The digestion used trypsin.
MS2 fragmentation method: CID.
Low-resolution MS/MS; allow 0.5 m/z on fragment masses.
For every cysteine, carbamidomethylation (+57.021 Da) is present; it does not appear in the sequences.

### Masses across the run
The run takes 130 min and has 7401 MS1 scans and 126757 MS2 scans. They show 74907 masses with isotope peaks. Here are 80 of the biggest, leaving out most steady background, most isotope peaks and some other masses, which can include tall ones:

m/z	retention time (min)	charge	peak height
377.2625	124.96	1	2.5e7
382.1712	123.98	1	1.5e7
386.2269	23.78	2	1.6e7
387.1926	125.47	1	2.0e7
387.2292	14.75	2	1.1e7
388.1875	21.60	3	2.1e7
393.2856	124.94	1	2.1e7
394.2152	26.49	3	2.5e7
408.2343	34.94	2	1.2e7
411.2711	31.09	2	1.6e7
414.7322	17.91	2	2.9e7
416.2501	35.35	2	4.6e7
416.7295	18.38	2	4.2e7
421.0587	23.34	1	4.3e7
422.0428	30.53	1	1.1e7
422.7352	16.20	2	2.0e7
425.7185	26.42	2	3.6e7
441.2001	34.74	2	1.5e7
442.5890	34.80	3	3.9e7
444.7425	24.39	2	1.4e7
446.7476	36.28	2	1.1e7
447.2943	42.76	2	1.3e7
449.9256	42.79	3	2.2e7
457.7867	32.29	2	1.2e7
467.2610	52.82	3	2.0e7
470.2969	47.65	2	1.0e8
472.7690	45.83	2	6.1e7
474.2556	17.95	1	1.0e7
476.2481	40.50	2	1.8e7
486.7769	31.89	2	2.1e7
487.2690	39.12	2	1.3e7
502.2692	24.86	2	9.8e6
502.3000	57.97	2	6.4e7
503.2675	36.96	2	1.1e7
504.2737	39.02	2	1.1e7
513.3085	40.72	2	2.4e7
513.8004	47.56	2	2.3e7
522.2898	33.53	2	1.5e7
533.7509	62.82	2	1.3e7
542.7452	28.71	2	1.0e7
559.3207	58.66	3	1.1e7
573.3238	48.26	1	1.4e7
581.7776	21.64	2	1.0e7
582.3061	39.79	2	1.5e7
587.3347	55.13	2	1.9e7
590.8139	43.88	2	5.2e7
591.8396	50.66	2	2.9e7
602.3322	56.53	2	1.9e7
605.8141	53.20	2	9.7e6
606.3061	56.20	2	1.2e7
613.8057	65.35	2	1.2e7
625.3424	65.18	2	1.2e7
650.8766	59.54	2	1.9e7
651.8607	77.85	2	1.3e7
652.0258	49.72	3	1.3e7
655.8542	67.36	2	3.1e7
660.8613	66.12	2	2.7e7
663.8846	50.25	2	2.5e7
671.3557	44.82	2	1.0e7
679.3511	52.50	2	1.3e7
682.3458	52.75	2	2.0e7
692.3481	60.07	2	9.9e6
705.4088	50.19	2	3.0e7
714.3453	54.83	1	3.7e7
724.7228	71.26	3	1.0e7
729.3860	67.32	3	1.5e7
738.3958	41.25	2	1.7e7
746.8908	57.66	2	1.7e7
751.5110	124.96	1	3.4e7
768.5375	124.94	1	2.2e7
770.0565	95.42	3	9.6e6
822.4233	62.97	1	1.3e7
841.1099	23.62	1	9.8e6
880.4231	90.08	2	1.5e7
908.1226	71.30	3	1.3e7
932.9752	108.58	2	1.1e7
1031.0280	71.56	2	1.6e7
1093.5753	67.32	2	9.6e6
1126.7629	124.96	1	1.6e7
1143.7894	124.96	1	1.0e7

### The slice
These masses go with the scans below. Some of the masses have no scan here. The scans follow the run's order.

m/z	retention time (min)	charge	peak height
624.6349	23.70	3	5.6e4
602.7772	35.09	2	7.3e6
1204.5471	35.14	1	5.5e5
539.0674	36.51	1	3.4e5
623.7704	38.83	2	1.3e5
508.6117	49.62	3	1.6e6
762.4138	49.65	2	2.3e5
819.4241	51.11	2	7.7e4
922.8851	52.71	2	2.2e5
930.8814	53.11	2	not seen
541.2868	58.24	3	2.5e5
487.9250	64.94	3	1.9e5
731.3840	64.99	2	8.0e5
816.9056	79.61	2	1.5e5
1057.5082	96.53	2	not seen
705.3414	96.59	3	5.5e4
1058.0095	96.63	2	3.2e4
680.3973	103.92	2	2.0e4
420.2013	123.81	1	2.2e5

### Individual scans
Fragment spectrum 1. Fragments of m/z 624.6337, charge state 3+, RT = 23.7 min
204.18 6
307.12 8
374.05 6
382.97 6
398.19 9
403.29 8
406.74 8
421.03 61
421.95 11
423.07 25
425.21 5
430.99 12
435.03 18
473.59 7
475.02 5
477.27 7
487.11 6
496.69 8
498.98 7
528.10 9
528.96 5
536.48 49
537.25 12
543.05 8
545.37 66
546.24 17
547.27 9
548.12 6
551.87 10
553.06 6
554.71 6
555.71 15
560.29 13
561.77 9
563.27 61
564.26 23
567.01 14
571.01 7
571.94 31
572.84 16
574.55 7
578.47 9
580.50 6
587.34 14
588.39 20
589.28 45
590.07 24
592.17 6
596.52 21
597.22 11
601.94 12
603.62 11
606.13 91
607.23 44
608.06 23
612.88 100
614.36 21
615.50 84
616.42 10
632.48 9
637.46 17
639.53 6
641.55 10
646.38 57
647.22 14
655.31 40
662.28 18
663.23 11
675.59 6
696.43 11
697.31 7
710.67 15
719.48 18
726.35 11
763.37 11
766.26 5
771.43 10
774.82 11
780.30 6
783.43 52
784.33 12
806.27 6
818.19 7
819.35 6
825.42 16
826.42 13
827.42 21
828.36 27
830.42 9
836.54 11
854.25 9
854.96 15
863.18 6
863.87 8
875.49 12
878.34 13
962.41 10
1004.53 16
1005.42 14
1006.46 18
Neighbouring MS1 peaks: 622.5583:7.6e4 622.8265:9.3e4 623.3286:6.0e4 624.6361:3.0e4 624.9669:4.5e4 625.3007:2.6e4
Peak identities: {"y2 +CK": 307.12, "y3 +Q": 435.03, "y4 +Q": 563.27, "y5 +V": 662.28, "y6 +T": 763.37, "y7 +D": 878.34, "y8^2 +N": 496.69, "y9^2 +P": 545.37, "y11^2 +TS": 639.53, "y15^2": 836.54, "b7": 696.43, "b12^2": 606.13, "b13^2 +V": 655.31, "b14^2 +Q": 719.48, "b13-18^2": 646.38, "b8 or b15^2": 783.43, "y4 iso1": 564.26}
Peptide candidates:
1. TVGHTVTSPNDTVQQCK - very high, 99%

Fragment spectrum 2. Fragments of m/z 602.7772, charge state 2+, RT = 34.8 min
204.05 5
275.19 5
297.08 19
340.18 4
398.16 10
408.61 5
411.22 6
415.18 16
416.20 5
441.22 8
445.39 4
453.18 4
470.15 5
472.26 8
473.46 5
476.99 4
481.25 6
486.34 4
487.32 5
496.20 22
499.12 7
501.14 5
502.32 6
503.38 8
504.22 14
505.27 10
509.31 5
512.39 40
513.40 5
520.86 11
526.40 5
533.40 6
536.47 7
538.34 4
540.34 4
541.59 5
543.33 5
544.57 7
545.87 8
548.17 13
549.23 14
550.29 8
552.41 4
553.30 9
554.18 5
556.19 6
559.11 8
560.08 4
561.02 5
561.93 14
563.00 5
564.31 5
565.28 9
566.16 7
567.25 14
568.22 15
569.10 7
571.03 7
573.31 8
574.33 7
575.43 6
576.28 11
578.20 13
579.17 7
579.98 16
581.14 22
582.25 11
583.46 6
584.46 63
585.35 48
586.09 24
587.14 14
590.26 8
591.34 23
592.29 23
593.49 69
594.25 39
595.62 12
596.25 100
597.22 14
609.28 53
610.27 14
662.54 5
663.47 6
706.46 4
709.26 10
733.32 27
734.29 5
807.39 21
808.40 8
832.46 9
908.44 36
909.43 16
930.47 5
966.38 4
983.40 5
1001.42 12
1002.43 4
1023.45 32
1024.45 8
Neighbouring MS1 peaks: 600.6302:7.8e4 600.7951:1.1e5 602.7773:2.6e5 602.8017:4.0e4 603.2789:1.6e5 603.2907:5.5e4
Peak identities: {"y2 +DY": 297.08, "y3 +T": 398.16, "y4 +T": 499.12, "y5 +P": 596.25, "y6 +L": 709.26, "y8 +EQ": 966.38, "b4": 496.20, "b5 +L": 609.28, "b6 +P": 706.46, "b7 +T": 807.39, "b8 +T": 908.44, "b9 +D": 1023.45, "b9^2": 512.39, "y4-18": 481.25, "y5-18": 578.20, "b5-18": 591.34, "a3": 340.18, "precursor-18^2": 593.49, "y5 iso1": 597.22, "b5 iso1": 610.27, "b7 iso1": 808.40, "b8 iso1": 909.43, "b9 iso1": 1024.45}
Peptide candidates:
1. THEQLPTTDY - very high, 99%

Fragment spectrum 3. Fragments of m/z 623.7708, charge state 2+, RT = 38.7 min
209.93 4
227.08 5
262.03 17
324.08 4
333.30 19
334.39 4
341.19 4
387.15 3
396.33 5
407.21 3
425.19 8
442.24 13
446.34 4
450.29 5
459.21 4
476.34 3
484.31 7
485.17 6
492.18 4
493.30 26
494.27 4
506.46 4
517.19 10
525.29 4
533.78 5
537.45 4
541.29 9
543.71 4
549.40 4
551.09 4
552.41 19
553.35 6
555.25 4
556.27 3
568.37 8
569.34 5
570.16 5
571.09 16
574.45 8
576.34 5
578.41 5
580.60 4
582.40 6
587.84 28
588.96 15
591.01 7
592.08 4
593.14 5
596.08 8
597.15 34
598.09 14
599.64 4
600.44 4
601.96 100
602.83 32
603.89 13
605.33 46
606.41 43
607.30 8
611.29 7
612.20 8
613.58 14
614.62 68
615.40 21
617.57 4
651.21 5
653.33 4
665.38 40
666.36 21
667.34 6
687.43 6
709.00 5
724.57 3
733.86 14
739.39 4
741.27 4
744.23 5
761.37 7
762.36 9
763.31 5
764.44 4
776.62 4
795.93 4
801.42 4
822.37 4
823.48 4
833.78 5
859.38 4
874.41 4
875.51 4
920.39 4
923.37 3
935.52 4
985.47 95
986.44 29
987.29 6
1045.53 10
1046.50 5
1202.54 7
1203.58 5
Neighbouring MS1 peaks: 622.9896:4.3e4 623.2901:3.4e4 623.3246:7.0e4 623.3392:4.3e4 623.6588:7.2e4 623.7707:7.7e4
Peak identities: {"y2 +AH": 227.08, "y3 +P": 324.08, "y5 +IC": 597.15, "y6 +F": 744.23, "y7 +G": 801.42, "y9 +PS": 985.47, "y9^2": 493.30, "b2 +TC": 262.03, "b8": 923.37, "b3-18": 341.19, "precursor-18^2": 614.62, "y5 iso1": 598.09, "y9 iso1": 986.44}
Peptide candidates:
1. TCPSGFICPAH - very high, 99%

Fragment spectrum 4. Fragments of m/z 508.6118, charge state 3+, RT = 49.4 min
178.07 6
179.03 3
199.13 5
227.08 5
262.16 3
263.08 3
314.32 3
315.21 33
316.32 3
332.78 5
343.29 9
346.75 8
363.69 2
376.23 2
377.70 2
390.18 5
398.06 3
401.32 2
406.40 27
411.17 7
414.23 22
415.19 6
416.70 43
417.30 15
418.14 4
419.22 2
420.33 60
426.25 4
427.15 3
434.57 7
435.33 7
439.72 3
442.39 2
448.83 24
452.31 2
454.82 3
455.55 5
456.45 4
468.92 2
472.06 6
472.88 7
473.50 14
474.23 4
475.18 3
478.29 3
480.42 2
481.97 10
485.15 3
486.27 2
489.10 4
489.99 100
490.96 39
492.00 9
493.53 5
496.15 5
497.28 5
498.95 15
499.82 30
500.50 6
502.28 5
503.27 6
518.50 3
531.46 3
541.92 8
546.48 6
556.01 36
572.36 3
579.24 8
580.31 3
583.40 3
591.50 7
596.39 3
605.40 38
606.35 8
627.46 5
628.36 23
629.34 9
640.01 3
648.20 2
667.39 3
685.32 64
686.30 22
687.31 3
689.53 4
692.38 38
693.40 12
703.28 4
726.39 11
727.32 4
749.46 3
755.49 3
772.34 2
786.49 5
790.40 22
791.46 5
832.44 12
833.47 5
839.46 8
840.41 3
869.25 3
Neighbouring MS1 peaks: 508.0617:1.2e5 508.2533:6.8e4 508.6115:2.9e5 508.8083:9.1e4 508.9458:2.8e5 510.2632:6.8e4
Peak identities: {"y3 +PAK": 315.21, "y4 +V": 414.23, "y6 +DV": 628.36, "y7 +G": 685.32, "y7^2": 343.29, "y8 +F": 832.44, "y8^2": 416.70, "y9^2 +L": 473.50, "b6": 579.24, "b7 +L": 692.38, "b8 +F": 839.46, "b8^2": 420.33, "b9^2 +G": 448.83, "b11^2 +DV": 556.01, "b12^2 +V": 605.40, "y10-18^2": 499.82, "y4 iso1": 415.19, "b6 iso1": 580.31, "y6 iso1": 629.34, "y7 iso1": 686.30, "b7 iso1": 693.40, "y8 iso1": 833.47, "b8 iso1": 840.41}
Peptide candidates:
1. LAHDAALFGDVVPAK - very high, 99%

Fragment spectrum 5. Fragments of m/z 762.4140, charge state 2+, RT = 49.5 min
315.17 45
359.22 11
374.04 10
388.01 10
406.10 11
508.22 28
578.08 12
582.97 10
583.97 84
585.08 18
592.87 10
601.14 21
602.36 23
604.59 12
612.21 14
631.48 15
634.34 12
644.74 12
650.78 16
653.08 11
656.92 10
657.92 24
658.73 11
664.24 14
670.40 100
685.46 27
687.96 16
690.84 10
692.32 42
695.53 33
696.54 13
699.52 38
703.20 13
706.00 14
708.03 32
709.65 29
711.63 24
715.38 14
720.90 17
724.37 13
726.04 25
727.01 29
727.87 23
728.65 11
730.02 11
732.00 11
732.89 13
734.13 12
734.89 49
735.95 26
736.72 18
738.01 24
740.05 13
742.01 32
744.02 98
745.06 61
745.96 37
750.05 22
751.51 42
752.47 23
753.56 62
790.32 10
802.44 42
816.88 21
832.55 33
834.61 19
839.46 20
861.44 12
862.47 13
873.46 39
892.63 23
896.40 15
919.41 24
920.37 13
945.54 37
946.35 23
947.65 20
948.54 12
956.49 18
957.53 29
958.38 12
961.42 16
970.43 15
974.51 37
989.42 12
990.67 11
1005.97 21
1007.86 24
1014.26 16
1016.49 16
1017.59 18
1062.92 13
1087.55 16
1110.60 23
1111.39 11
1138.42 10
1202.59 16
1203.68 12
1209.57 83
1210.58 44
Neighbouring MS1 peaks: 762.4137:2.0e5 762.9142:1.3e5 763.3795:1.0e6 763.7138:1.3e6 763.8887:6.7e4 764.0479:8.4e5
The same neutral mass as scan 4, at another charge and at about the same time. The peaks in common include scan 4's b7, b8, y3, y7 and y8.
Peak identities: {"y3 +PAK": 315.17, "y7": 685.46, "y8 +F": 832.55, "y9 +L": 945.54, "y10 +A": 1016.49, "y11 +A": 1087.55, "y12 +D": 1202.59, "y13^2 +H": 670.40, "y14^2 +A": 706.00, "b5": 508.22, "b7 +AL": 692.32, "b8 +F": 839.46, "b9 +G": 896.40, "b11 +DV": 1110.60, "b12 +V": 1209.57, "precursor-18^2": 753.56, "y9 iso1": 946.35, "y12 iso1": 1203.68, "b12 iso1": 1210.58}
Peptide candidates:
1. LAHDAALFGDVVPAK - very high, 99%

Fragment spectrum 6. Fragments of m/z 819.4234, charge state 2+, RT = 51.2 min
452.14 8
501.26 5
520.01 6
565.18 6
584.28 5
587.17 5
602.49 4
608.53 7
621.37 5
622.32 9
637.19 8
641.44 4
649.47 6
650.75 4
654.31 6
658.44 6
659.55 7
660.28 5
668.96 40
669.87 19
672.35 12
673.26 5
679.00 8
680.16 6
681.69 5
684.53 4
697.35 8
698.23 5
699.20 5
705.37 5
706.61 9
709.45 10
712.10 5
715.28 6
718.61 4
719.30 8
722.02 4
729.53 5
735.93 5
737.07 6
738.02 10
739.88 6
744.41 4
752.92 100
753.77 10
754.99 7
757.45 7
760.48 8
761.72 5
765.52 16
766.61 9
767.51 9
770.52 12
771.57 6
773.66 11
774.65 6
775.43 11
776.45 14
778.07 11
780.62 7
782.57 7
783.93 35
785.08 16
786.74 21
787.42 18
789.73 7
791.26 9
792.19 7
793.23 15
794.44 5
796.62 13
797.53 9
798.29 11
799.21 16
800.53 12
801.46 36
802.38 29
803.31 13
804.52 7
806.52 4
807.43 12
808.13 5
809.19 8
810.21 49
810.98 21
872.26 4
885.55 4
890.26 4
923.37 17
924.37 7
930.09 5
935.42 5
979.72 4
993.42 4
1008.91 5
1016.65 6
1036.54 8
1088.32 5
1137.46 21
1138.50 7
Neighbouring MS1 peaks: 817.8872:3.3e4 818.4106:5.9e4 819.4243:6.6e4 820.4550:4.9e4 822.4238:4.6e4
Peak identities: {"y4": 452.14, "y5 +I": 565.18, "y6 +G": 622.32, "y7 +S": 709.45, "y9 +VD": 923.37, "y10 +I": 1036.54, "y11 +T": 1137.46, "y15^2": 783.93, "b5": 501.26, "b7 +TI": 715.28, "b10 +VDS": 1016.65, "b6-18": 584.28, "b7-18": 697.35, "precursor-18^2": 810.21, "y9 iso1": 924.37, "y11 iso1": 1138.50}
Peptide candidates:
1. ATNTLTIVDSGIGM[Oxidation]TK - very high, 99%

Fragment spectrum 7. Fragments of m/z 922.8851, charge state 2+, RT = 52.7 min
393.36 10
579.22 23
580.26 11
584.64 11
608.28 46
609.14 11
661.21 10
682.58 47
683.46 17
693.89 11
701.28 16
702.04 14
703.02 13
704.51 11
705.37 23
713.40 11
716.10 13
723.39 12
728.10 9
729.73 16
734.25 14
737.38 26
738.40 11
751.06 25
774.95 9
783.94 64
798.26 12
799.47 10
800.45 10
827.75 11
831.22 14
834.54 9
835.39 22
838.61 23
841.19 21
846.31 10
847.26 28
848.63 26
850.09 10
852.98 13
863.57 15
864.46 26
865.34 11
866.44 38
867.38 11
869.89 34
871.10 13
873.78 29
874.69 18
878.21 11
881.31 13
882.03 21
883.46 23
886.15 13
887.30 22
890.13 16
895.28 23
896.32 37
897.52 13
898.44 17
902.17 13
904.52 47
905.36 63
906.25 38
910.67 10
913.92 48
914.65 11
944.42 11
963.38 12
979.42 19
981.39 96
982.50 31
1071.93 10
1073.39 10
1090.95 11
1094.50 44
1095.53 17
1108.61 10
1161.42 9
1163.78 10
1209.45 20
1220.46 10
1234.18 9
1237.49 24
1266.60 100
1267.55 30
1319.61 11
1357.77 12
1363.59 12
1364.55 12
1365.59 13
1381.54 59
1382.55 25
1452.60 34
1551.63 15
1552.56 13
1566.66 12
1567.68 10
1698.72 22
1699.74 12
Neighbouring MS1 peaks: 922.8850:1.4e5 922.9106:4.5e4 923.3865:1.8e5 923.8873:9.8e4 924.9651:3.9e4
Peak identities: {"y5": 608.28, "y6 +E": 737.38, "y7 +E": 866.44, "y8 +D": 981.39, "y9 +I": 1094.50, "y10 +D": 1209.45, "y11 +G": 1266.60, "y12 +D": 1381.54, "y13 +A": 1452.60, "y14 +N": 1566.66, "y14^2": 783.94, "b5": 579.22, "b8 +GDI": 864.46, "b9 +D": 979.42, "b11 +EE": 1237.49, "b14 +GQE": 1551.63, "b15 +F": 1698.72, "y8-18": 963.38, "y12-18": 1363.59, "y12-17": 1364.55, "b7-17": 734.25, "b8-18": 846.31, "b11-17": 1220.46, "precursor-18^2": 913.92, "b5 iso1": 580.26, "y5 iso1": 609.14, "y6 iso1": 738.40, "b8 iso1": 865.34, "y7 iso1": 867.38, "y8 iso1": 982.50, "y9 iso1": 1095.53, "y11 iso1": 1267.55, "y12-17 iso1": 1365.59, "y12 iso1": 1382.55, "b14 iso1": 1552.56, "y14 iso1": 1567.68, "b15 iso1": 1699.74}
Peptide candidates:
1. FMNADGDIDEEGQEFK - very high, 99%

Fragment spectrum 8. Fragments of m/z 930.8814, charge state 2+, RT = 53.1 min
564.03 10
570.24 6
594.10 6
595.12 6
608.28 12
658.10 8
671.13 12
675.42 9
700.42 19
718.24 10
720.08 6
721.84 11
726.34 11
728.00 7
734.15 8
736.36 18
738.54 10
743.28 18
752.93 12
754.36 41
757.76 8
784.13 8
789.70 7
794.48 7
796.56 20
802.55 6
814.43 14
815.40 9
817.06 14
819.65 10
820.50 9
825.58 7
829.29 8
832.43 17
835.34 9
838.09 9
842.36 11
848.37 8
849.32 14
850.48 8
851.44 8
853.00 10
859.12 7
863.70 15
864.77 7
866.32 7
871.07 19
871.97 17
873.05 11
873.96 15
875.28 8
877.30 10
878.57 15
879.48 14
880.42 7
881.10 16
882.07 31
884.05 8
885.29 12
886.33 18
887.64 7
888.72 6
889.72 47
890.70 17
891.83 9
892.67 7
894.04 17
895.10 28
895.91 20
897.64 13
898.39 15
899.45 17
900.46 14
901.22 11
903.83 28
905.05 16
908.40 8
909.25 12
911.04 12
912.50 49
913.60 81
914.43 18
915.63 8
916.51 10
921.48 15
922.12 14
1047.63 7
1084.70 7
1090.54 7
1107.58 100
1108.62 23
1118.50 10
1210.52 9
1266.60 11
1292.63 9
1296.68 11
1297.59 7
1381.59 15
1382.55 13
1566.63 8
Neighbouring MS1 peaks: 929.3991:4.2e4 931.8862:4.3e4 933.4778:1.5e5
Compared with scan 7, this peptide measures about 15.99 Da heavier. The peaks in common include scan 7's y5, y7, y11, y12, y14 and y14^2. Shifted by that mass: that scan's b5 to 595.12.
Peak identities: {"y5": 608.28, "y7 +EE": 866.32, "y11": 1266.60, "y12 +D": 1381.59, "y14 +NA": 1566.63, "y14^2": 784.13, "b5": 595.12, "y7-17": 849.32, "precursor-18^2": 922.12, "y7-17 iso1": 850.48, "y12 iso1": 1382.55}
Peptide candidates:
1. FM[Oxidation]NADGDIDEEGQEFK - high, 90%

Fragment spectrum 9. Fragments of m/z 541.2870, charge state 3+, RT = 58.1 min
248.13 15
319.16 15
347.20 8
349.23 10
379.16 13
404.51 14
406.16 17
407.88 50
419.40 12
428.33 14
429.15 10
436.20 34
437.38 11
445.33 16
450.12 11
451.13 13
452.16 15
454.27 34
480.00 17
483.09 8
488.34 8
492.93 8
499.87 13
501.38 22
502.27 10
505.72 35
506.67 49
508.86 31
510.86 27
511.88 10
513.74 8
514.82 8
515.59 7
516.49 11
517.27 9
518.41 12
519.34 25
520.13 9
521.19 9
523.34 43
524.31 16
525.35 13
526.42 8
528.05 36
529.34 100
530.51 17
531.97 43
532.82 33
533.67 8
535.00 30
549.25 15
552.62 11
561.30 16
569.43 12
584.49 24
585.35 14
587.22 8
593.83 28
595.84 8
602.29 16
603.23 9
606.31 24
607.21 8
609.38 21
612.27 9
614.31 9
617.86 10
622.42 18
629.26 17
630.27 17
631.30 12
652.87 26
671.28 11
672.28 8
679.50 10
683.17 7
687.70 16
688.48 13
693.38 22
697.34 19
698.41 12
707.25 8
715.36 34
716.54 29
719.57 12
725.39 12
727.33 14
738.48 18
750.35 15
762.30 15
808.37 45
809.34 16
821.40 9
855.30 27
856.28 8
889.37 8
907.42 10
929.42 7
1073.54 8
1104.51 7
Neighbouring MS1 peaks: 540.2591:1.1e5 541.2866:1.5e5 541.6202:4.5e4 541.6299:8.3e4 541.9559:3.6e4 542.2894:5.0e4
Relative to scan 6, this peptide measures about 15.99 Da lighter. The peaks in common include that scan's b7. Shifted by that mass: scan 6's y4 to 436.20, y5 to 549.25, y6 to 606.31, y7 to 693.38, y9 to 907.42.
Peak identities: {"y2 +TK": 248.13, "y3 +M": 379.16, "y4 +G": 436.20, "y5 +I": 549.25, "y6 +G": 606.31, "y7 +S": 693.38, "y8 +D": 808.37, "y9 +V": 907.42, "y9^2": 454.27, "y10^2 +I": 510.86, "y11^2 +T": 561.30, "y12^2 +L": 617.86, "y14^2 +NT": 725.39, "b6": 602.29, "b7 +I": 715.36, "b8^2 +V": 407.88, "b9 +D": 929.42, "b10^2 +S": 508.86, "b11 +G": 1073.54, "b12^2 +I": 593.83, "b13^2 +G": 622.42, "b15^2 +MT": 738.48, "y9-18": 889.37, "y11-17": 1104.51, "b7-18": 697.34, "y4 iso1": 437.38, "y6 iso1": 607.21, "y8 iso1": 809.34}
Peptide candidates:
1. ATNTLTIVDSGIGMTK - very high, 99%

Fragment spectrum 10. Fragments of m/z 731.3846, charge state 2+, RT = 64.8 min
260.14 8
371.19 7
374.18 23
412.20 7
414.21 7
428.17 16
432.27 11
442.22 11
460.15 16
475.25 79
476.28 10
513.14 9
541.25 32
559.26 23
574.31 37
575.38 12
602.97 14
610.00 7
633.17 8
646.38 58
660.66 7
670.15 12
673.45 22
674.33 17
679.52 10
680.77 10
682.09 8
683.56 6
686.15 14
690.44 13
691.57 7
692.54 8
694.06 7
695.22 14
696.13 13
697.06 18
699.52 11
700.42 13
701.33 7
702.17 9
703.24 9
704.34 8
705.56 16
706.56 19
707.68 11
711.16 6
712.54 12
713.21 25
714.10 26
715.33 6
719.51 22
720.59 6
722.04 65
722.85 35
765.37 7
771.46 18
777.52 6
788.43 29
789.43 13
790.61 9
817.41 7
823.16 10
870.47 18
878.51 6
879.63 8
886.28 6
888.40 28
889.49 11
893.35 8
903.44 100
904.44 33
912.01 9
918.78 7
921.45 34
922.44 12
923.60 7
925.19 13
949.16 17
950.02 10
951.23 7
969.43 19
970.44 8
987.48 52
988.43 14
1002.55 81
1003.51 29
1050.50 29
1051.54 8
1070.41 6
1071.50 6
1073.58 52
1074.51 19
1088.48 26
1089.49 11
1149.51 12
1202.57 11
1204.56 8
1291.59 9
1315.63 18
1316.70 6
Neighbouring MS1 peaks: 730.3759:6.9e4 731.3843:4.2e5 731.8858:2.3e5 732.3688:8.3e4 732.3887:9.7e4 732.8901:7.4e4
Peak identities: {"y2 +LK": 260.14, "y3 +N": 374.18, "y4 +T": 475.25, "y5 +V": 574.31, "y6 +V": 673.45, "y7 +D": 788.43, "y8 +D": 903.44, "y9 +V": 1002.55, "y10 +A": 1073.58, "y11 +M": 1204.56, "y11^2": 602.97, "y12 +S": 1291.59, "y12^2": 646.38, "b5": 460.15, "b6 +V": 559.26, "b9 +DDV": 888.40, "b10 +V": 987.48, "b11 +T": 1088.48, "b12 +N": 1202.57, "b13 +L": 1315.63, "b4-18": 371.19, "b5-18": 442.22, "b6-18": 541.25, "b9-18": 870.47, "b10-18": 969.43, "b11-18": 1070.41, "a5": 432.27, "precursor-18^2": 722.04, "y4 iso1": 476.28, "y5 iso1": 575.38, "y7 iso1": 789.43, "b9 iso1": 889.49, "y8 iso1": 904.44, "b10 iso1": 988.43, "y9 iso1": 1003.51, "y10 iso1": 1074.51, "b11 iso1": 1089.49, "b13 iso1": 1316.70}
Peptide candidates:
1. GISMAVDDVVTNLK - very high, 99%

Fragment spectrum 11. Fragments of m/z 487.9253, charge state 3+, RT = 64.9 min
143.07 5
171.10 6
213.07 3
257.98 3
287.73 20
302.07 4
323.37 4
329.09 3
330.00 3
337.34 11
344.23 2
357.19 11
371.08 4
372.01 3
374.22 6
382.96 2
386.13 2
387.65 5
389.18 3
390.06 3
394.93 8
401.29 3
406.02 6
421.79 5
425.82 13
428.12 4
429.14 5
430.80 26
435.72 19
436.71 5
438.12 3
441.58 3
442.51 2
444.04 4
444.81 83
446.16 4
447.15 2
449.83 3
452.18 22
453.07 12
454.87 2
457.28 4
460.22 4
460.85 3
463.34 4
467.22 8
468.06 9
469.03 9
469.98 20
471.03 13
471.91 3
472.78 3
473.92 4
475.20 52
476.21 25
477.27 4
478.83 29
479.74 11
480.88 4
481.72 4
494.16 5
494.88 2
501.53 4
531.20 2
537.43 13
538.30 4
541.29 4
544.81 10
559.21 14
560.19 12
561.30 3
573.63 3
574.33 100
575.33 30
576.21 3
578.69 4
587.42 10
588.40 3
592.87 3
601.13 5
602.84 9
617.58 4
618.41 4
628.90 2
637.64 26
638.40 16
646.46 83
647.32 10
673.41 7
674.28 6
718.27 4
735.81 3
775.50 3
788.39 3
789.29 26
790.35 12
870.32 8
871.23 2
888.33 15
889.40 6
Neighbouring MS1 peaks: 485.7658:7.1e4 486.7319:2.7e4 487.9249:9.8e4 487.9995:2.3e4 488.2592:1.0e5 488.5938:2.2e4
Same neutral mass as scan 10, at another charge and at about the same time. Shared peaks include scan 10's b9, y3, y4, y5, y6, y7, y11^2 and y12^2.
Peak identities: {"y3 +NLK": 374.22, "y4 +T": 475.20, "y5 +V": 574.33, "y5^2": 287.73, "y6 +V": 673.41, "y7 +D": 788.39, "y8^2 +D": 452.18, "y10^2 +AV": 537.43, "y11^2 +M": 602.84, "y12^2 +S": 646.46, "b2 +GI": 171.10, "b4 +SM": 389.18, "b5 +A": 460.22, "b6 +V": 559.21, "b8 +DD": 789.29, "b9 +V": 888.33, "b9^2": 444.81, "b11^2 +VT": 544.81, "y3-17": 357.19, "b4-18": 371.08, "b9-18": 870.32, "b9-18^2": 435.72, "a2": 143.07, "y5 iso1": 575.33, "b8 iso1": 790.35, "b9-18 iso1": 871.23, "b9 iso1": 889.40}
Peptide candidates:
1. GISMAVDDVVTNLK - very high, 99%

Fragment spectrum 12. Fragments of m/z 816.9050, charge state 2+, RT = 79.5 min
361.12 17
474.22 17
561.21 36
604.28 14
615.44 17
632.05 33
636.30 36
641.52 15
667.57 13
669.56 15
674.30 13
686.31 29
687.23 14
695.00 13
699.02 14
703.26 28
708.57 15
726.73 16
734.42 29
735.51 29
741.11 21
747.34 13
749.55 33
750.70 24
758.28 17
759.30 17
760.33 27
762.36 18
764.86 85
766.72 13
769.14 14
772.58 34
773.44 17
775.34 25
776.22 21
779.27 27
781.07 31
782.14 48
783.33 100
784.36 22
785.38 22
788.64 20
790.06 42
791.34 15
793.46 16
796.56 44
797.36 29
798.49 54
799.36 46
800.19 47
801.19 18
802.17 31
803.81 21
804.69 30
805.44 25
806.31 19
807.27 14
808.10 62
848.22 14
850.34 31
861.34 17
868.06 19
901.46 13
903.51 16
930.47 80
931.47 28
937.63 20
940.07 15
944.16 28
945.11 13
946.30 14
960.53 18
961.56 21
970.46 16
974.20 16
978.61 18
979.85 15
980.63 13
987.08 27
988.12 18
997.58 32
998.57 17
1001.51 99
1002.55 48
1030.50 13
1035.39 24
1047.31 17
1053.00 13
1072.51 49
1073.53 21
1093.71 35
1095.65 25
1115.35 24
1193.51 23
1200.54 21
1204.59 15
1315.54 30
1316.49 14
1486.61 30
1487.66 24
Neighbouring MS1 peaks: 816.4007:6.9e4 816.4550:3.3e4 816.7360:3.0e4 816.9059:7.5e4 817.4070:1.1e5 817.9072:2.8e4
Peak identities: {"y5": 636.30, "y6 +F": 783.33, "y7 +F": 930.47, "y8 +A": 1001.51, "y9 +A": 1072.51, "y10 +Q": 1200.54, "y11 +D": 1315.54, "b5": 561.21, "b7 +AA": 703.26, "b8 +F": 850.34, "b9 +F": 997.58, "b13": 1486.61, "b7-17": 686.31, "a6": 604.28, "precursor-18^2": 808.10, "b7-17 iso1": 687.23, "y6 iso1": 784.36, "y7 iso1": 931.47, "b9 iso1": 998.57, "y8 iso1": 1002.55, "y9 iso1": 1073.53, "y11 iso1": 1316.49, "b13 iso1": 1487.66}
Peptide candidates:
1. FAVDQAAFFDQFVK - very high, 99%

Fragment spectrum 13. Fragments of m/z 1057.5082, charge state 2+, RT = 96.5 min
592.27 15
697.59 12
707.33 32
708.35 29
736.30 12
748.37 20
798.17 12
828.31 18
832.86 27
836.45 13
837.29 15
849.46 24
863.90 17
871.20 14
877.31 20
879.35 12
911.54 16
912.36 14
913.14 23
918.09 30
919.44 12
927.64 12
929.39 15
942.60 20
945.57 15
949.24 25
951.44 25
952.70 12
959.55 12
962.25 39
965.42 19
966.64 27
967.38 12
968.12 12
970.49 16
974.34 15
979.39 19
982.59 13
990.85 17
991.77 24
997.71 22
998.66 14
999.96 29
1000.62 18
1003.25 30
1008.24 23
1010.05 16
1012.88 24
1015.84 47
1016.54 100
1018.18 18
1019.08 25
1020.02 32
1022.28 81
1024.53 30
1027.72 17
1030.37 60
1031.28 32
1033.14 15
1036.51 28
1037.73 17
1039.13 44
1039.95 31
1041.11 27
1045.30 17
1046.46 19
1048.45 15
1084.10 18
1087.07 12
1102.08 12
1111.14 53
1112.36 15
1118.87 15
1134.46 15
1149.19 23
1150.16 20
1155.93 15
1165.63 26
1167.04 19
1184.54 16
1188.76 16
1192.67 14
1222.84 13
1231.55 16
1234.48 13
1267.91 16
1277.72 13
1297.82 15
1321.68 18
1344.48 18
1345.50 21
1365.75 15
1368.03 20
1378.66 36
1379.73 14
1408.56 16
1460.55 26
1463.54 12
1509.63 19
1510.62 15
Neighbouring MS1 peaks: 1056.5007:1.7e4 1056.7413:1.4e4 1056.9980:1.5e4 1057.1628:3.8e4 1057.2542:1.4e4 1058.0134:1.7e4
Peak identities: {"y7": 748.37, "y8 +T": 849.46, "y9 +L": 962.25, "y11 +MV": 1192.67, "y12 +E": 1321.68, "y13 +G": 1378.66, "b6": 736.30, "b10-18": 1134.46, "precursor-18^2": 1048.45, "y13 iso1": 1379.73}
Peptide candidates:
1. TWVDSFGEMVLTNLTTGDK - high, 90%

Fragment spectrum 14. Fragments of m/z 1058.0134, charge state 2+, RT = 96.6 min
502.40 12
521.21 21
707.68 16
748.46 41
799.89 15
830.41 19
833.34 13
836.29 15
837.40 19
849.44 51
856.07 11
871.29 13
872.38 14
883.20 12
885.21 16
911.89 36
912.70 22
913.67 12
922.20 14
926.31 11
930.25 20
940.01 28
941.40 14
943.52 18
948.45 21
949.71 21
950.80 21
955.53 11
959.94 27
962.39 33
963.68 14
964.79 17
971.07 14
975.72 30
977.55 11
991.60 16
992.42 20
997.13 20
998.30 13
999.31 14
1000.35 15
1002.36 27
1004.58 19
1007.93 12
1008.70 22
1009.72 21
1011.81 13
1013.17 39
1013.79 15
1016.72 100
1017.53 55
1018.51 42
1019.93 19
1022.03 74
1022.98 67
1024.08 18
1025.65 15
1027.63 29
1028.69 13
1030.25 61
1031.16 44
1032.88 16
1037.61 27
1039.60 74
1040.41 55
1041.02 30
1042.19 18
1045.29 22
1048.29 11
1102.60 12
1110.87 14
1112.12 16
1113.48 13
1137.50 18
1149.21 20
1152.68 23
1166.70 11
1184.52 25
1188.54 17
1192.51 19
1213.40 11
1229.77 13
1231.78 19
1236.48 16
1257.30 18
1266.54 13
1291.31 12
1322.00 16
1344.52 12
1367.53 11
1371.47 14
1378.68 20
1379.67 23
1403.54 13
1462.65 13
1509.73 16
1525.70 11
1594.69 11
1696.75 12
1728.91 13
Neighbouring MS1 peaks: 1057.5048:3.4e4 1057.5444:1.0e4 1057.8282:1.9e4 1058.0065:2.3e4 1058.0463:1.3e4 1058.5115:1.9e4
Peak identities: {"y5": 521.21, "y7 +NL": 748.46, "y8 +T": 849.44, "y9 +L": 962.39, "y11 +MV": 1192.51, "y13 +GE": 1378.68, "y14 +F": 1525.70, "b4": 502.40, "b10": 1152.68, "b13-18": 1462.65}
Peptide candidates:
1. TWVDSFGEMVLTNLTTGDK at M+1 - low, 60%

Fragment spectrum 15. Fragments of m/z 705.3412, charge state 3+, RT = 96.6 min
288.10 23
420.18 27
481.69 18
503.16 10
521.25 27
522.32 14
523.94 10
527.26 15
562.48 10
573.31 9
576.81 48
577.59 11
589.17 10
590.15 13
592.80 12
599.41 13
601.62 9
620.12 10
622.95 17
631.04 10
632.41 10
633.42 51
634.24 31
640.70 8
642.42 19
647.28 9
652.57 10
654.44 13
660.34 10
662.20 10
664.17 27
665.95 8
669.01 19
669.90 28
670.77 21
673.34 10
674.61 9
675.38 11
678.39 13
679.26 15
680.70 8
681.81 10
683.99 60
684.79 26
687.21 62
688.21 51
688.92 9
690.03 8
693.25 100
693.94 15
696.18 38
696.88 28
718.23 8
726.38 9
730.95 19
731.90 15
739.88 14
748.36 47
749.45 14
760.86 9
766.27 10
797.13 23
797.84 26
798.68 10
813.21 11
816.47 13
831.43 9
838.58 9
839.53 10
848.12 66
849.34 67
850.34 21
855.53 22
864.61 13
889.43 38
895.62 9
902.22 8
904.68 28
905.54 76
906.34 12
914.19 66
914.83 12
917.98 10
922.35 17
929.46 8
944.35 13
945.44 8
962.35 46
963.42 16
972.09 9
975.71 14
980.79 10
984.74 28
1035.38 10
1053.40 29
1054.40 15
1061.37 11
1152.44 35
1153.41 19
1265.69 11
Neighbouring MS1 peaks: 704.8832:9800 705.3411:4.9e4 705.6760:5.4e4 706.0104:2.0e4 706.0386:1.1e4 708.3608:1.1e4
Same neutral mass as scan 13, in a different charge state and at about the same time. Recurring here: scan 13's y7, y8 and y9.
Peak identities: {"y4": 420.18, "y5 +T": 521.25, "y7 +NL": 748.36, "y8 +T": 849.34, "y9 +L": 962.35, "y9^2": 481.69, "y16^2": 864.61, "y17^2 +V": 914.19, "b2 +TW": 288.10, "b5 +VDS": 589.17, "b8 +FGE": 922.35, "b9 +M": 1053.40, "b9^2": 527.26, "b10 +V": 1152.44, "b10^2": 576.81, "b11^2 +L": 633.42, "b12^2 +T": 683.99, "b15^2 +NLT": 848.12, "y5-18": 503.16, "b6-18": 718.23, "b9-18": 1035.38, "b16-18^2": 889.43, "y7 iso1": 749.45, "y8 iso1": 850.34, "y9 iso1": 963.42, "b9 iso1": 1054.40, "b10 iso1": 1153.41}
Peptide candidates:
1. TWVDSFGEMVLTNLTTGDK - very high, 99%

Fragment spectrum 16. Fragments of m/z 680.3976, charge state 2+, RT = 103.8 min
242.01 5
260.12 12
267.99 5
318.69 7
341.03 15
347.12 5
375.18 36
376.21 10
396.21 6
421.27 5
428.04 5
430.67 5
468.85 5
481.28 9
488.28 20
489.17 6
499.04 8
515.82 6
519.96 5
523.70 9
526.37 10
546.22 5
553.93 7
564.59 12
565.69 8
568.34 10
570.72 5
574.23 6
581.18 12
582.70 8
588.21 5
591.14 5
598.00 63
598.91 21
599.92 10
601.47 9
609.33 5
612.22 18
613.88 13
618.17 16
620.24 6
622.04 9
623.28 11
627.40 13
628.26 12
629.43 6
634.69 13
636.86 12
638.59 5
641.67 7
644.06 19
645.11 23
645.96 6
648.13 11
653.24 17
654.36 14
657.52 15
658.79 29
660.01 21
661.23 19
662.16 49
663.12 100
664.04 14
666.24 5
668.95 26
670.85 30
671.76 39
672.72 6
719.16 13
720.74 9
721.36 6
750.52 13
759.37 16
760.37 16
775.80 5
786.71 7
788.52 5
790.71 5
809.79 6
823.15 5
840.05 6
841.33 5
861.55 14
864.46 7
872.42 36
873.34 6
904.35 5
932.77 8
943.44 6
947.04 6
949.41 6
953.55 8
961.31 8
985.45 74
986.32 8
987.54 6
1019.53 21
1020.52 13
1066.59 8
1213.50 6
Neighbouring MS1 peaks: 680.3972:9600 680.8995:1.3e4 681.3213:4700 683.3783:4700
Peak identities: {"y2 +IK": 260.12, "y3 +D": 375.18, "y4 +L": 488.28, "y5 +L": 601.47, "y7 +LF": 861.55, "y9 +SA": 1019.53, "b3 +[Acetyl]-AGA": 242.01, "b4 +V": 341.03, "b7 +SAL": 612.22, "b8 +F": 759.37, "b9 +L": 872.42, "b10 +L": 985.45, "b12 +DI": 1213.50, "b6-18": 481.28, "precursor-18^2": 671.76, "y3 iso1": 376.21, "y4 iso1": 489.17, "b9 iso1": 873.34, "b10 iso1": 986.32, "y9 iso1": 1020.52}
Peptide candidates:
1. [Acetyl]-AGAVSALFLLDIK - very high, 99%

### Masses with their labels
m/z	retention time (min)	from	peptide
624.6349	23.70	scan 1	TVGHTVTSPNDTVQQCK
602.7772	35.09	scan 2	THEQLPTTDY
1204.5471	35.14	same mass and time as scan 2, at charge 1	THEQLPTTDY
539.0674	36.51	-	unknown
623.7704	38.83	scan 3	TCPSGFICPAH
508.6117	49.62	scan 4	LAHDAALFGDVVPAK
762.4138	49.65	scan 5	LAHDAALFGDVVPAK
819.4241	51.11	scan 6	ATNTLTIVDSGIGM[Oxidation]TK
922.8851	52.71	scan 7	FMNADGDIDEEGQEFK
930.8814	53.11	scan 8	FM[Oxidation]NADGDIDEEGQEFK
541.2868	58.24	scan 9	ATNTLTIVDSGIGMTK
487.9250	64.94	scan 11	GISMAVDDVVTNLK
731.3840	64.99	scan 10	GISMAVDDVVTNLK
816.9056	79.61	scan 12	FAVDQAAFFDQFVK
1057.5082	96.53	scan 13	TWVDSFGEMVLTNLTTGDK
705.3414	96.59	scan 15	TWVDSFGEMVLTNLTTGDK
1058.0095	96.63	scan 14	TWVDSFGEMVLTNLTTGDK at M+1 (uncertain)
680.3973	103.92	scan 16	[Acetyl]-AGAVSALFLLDIK
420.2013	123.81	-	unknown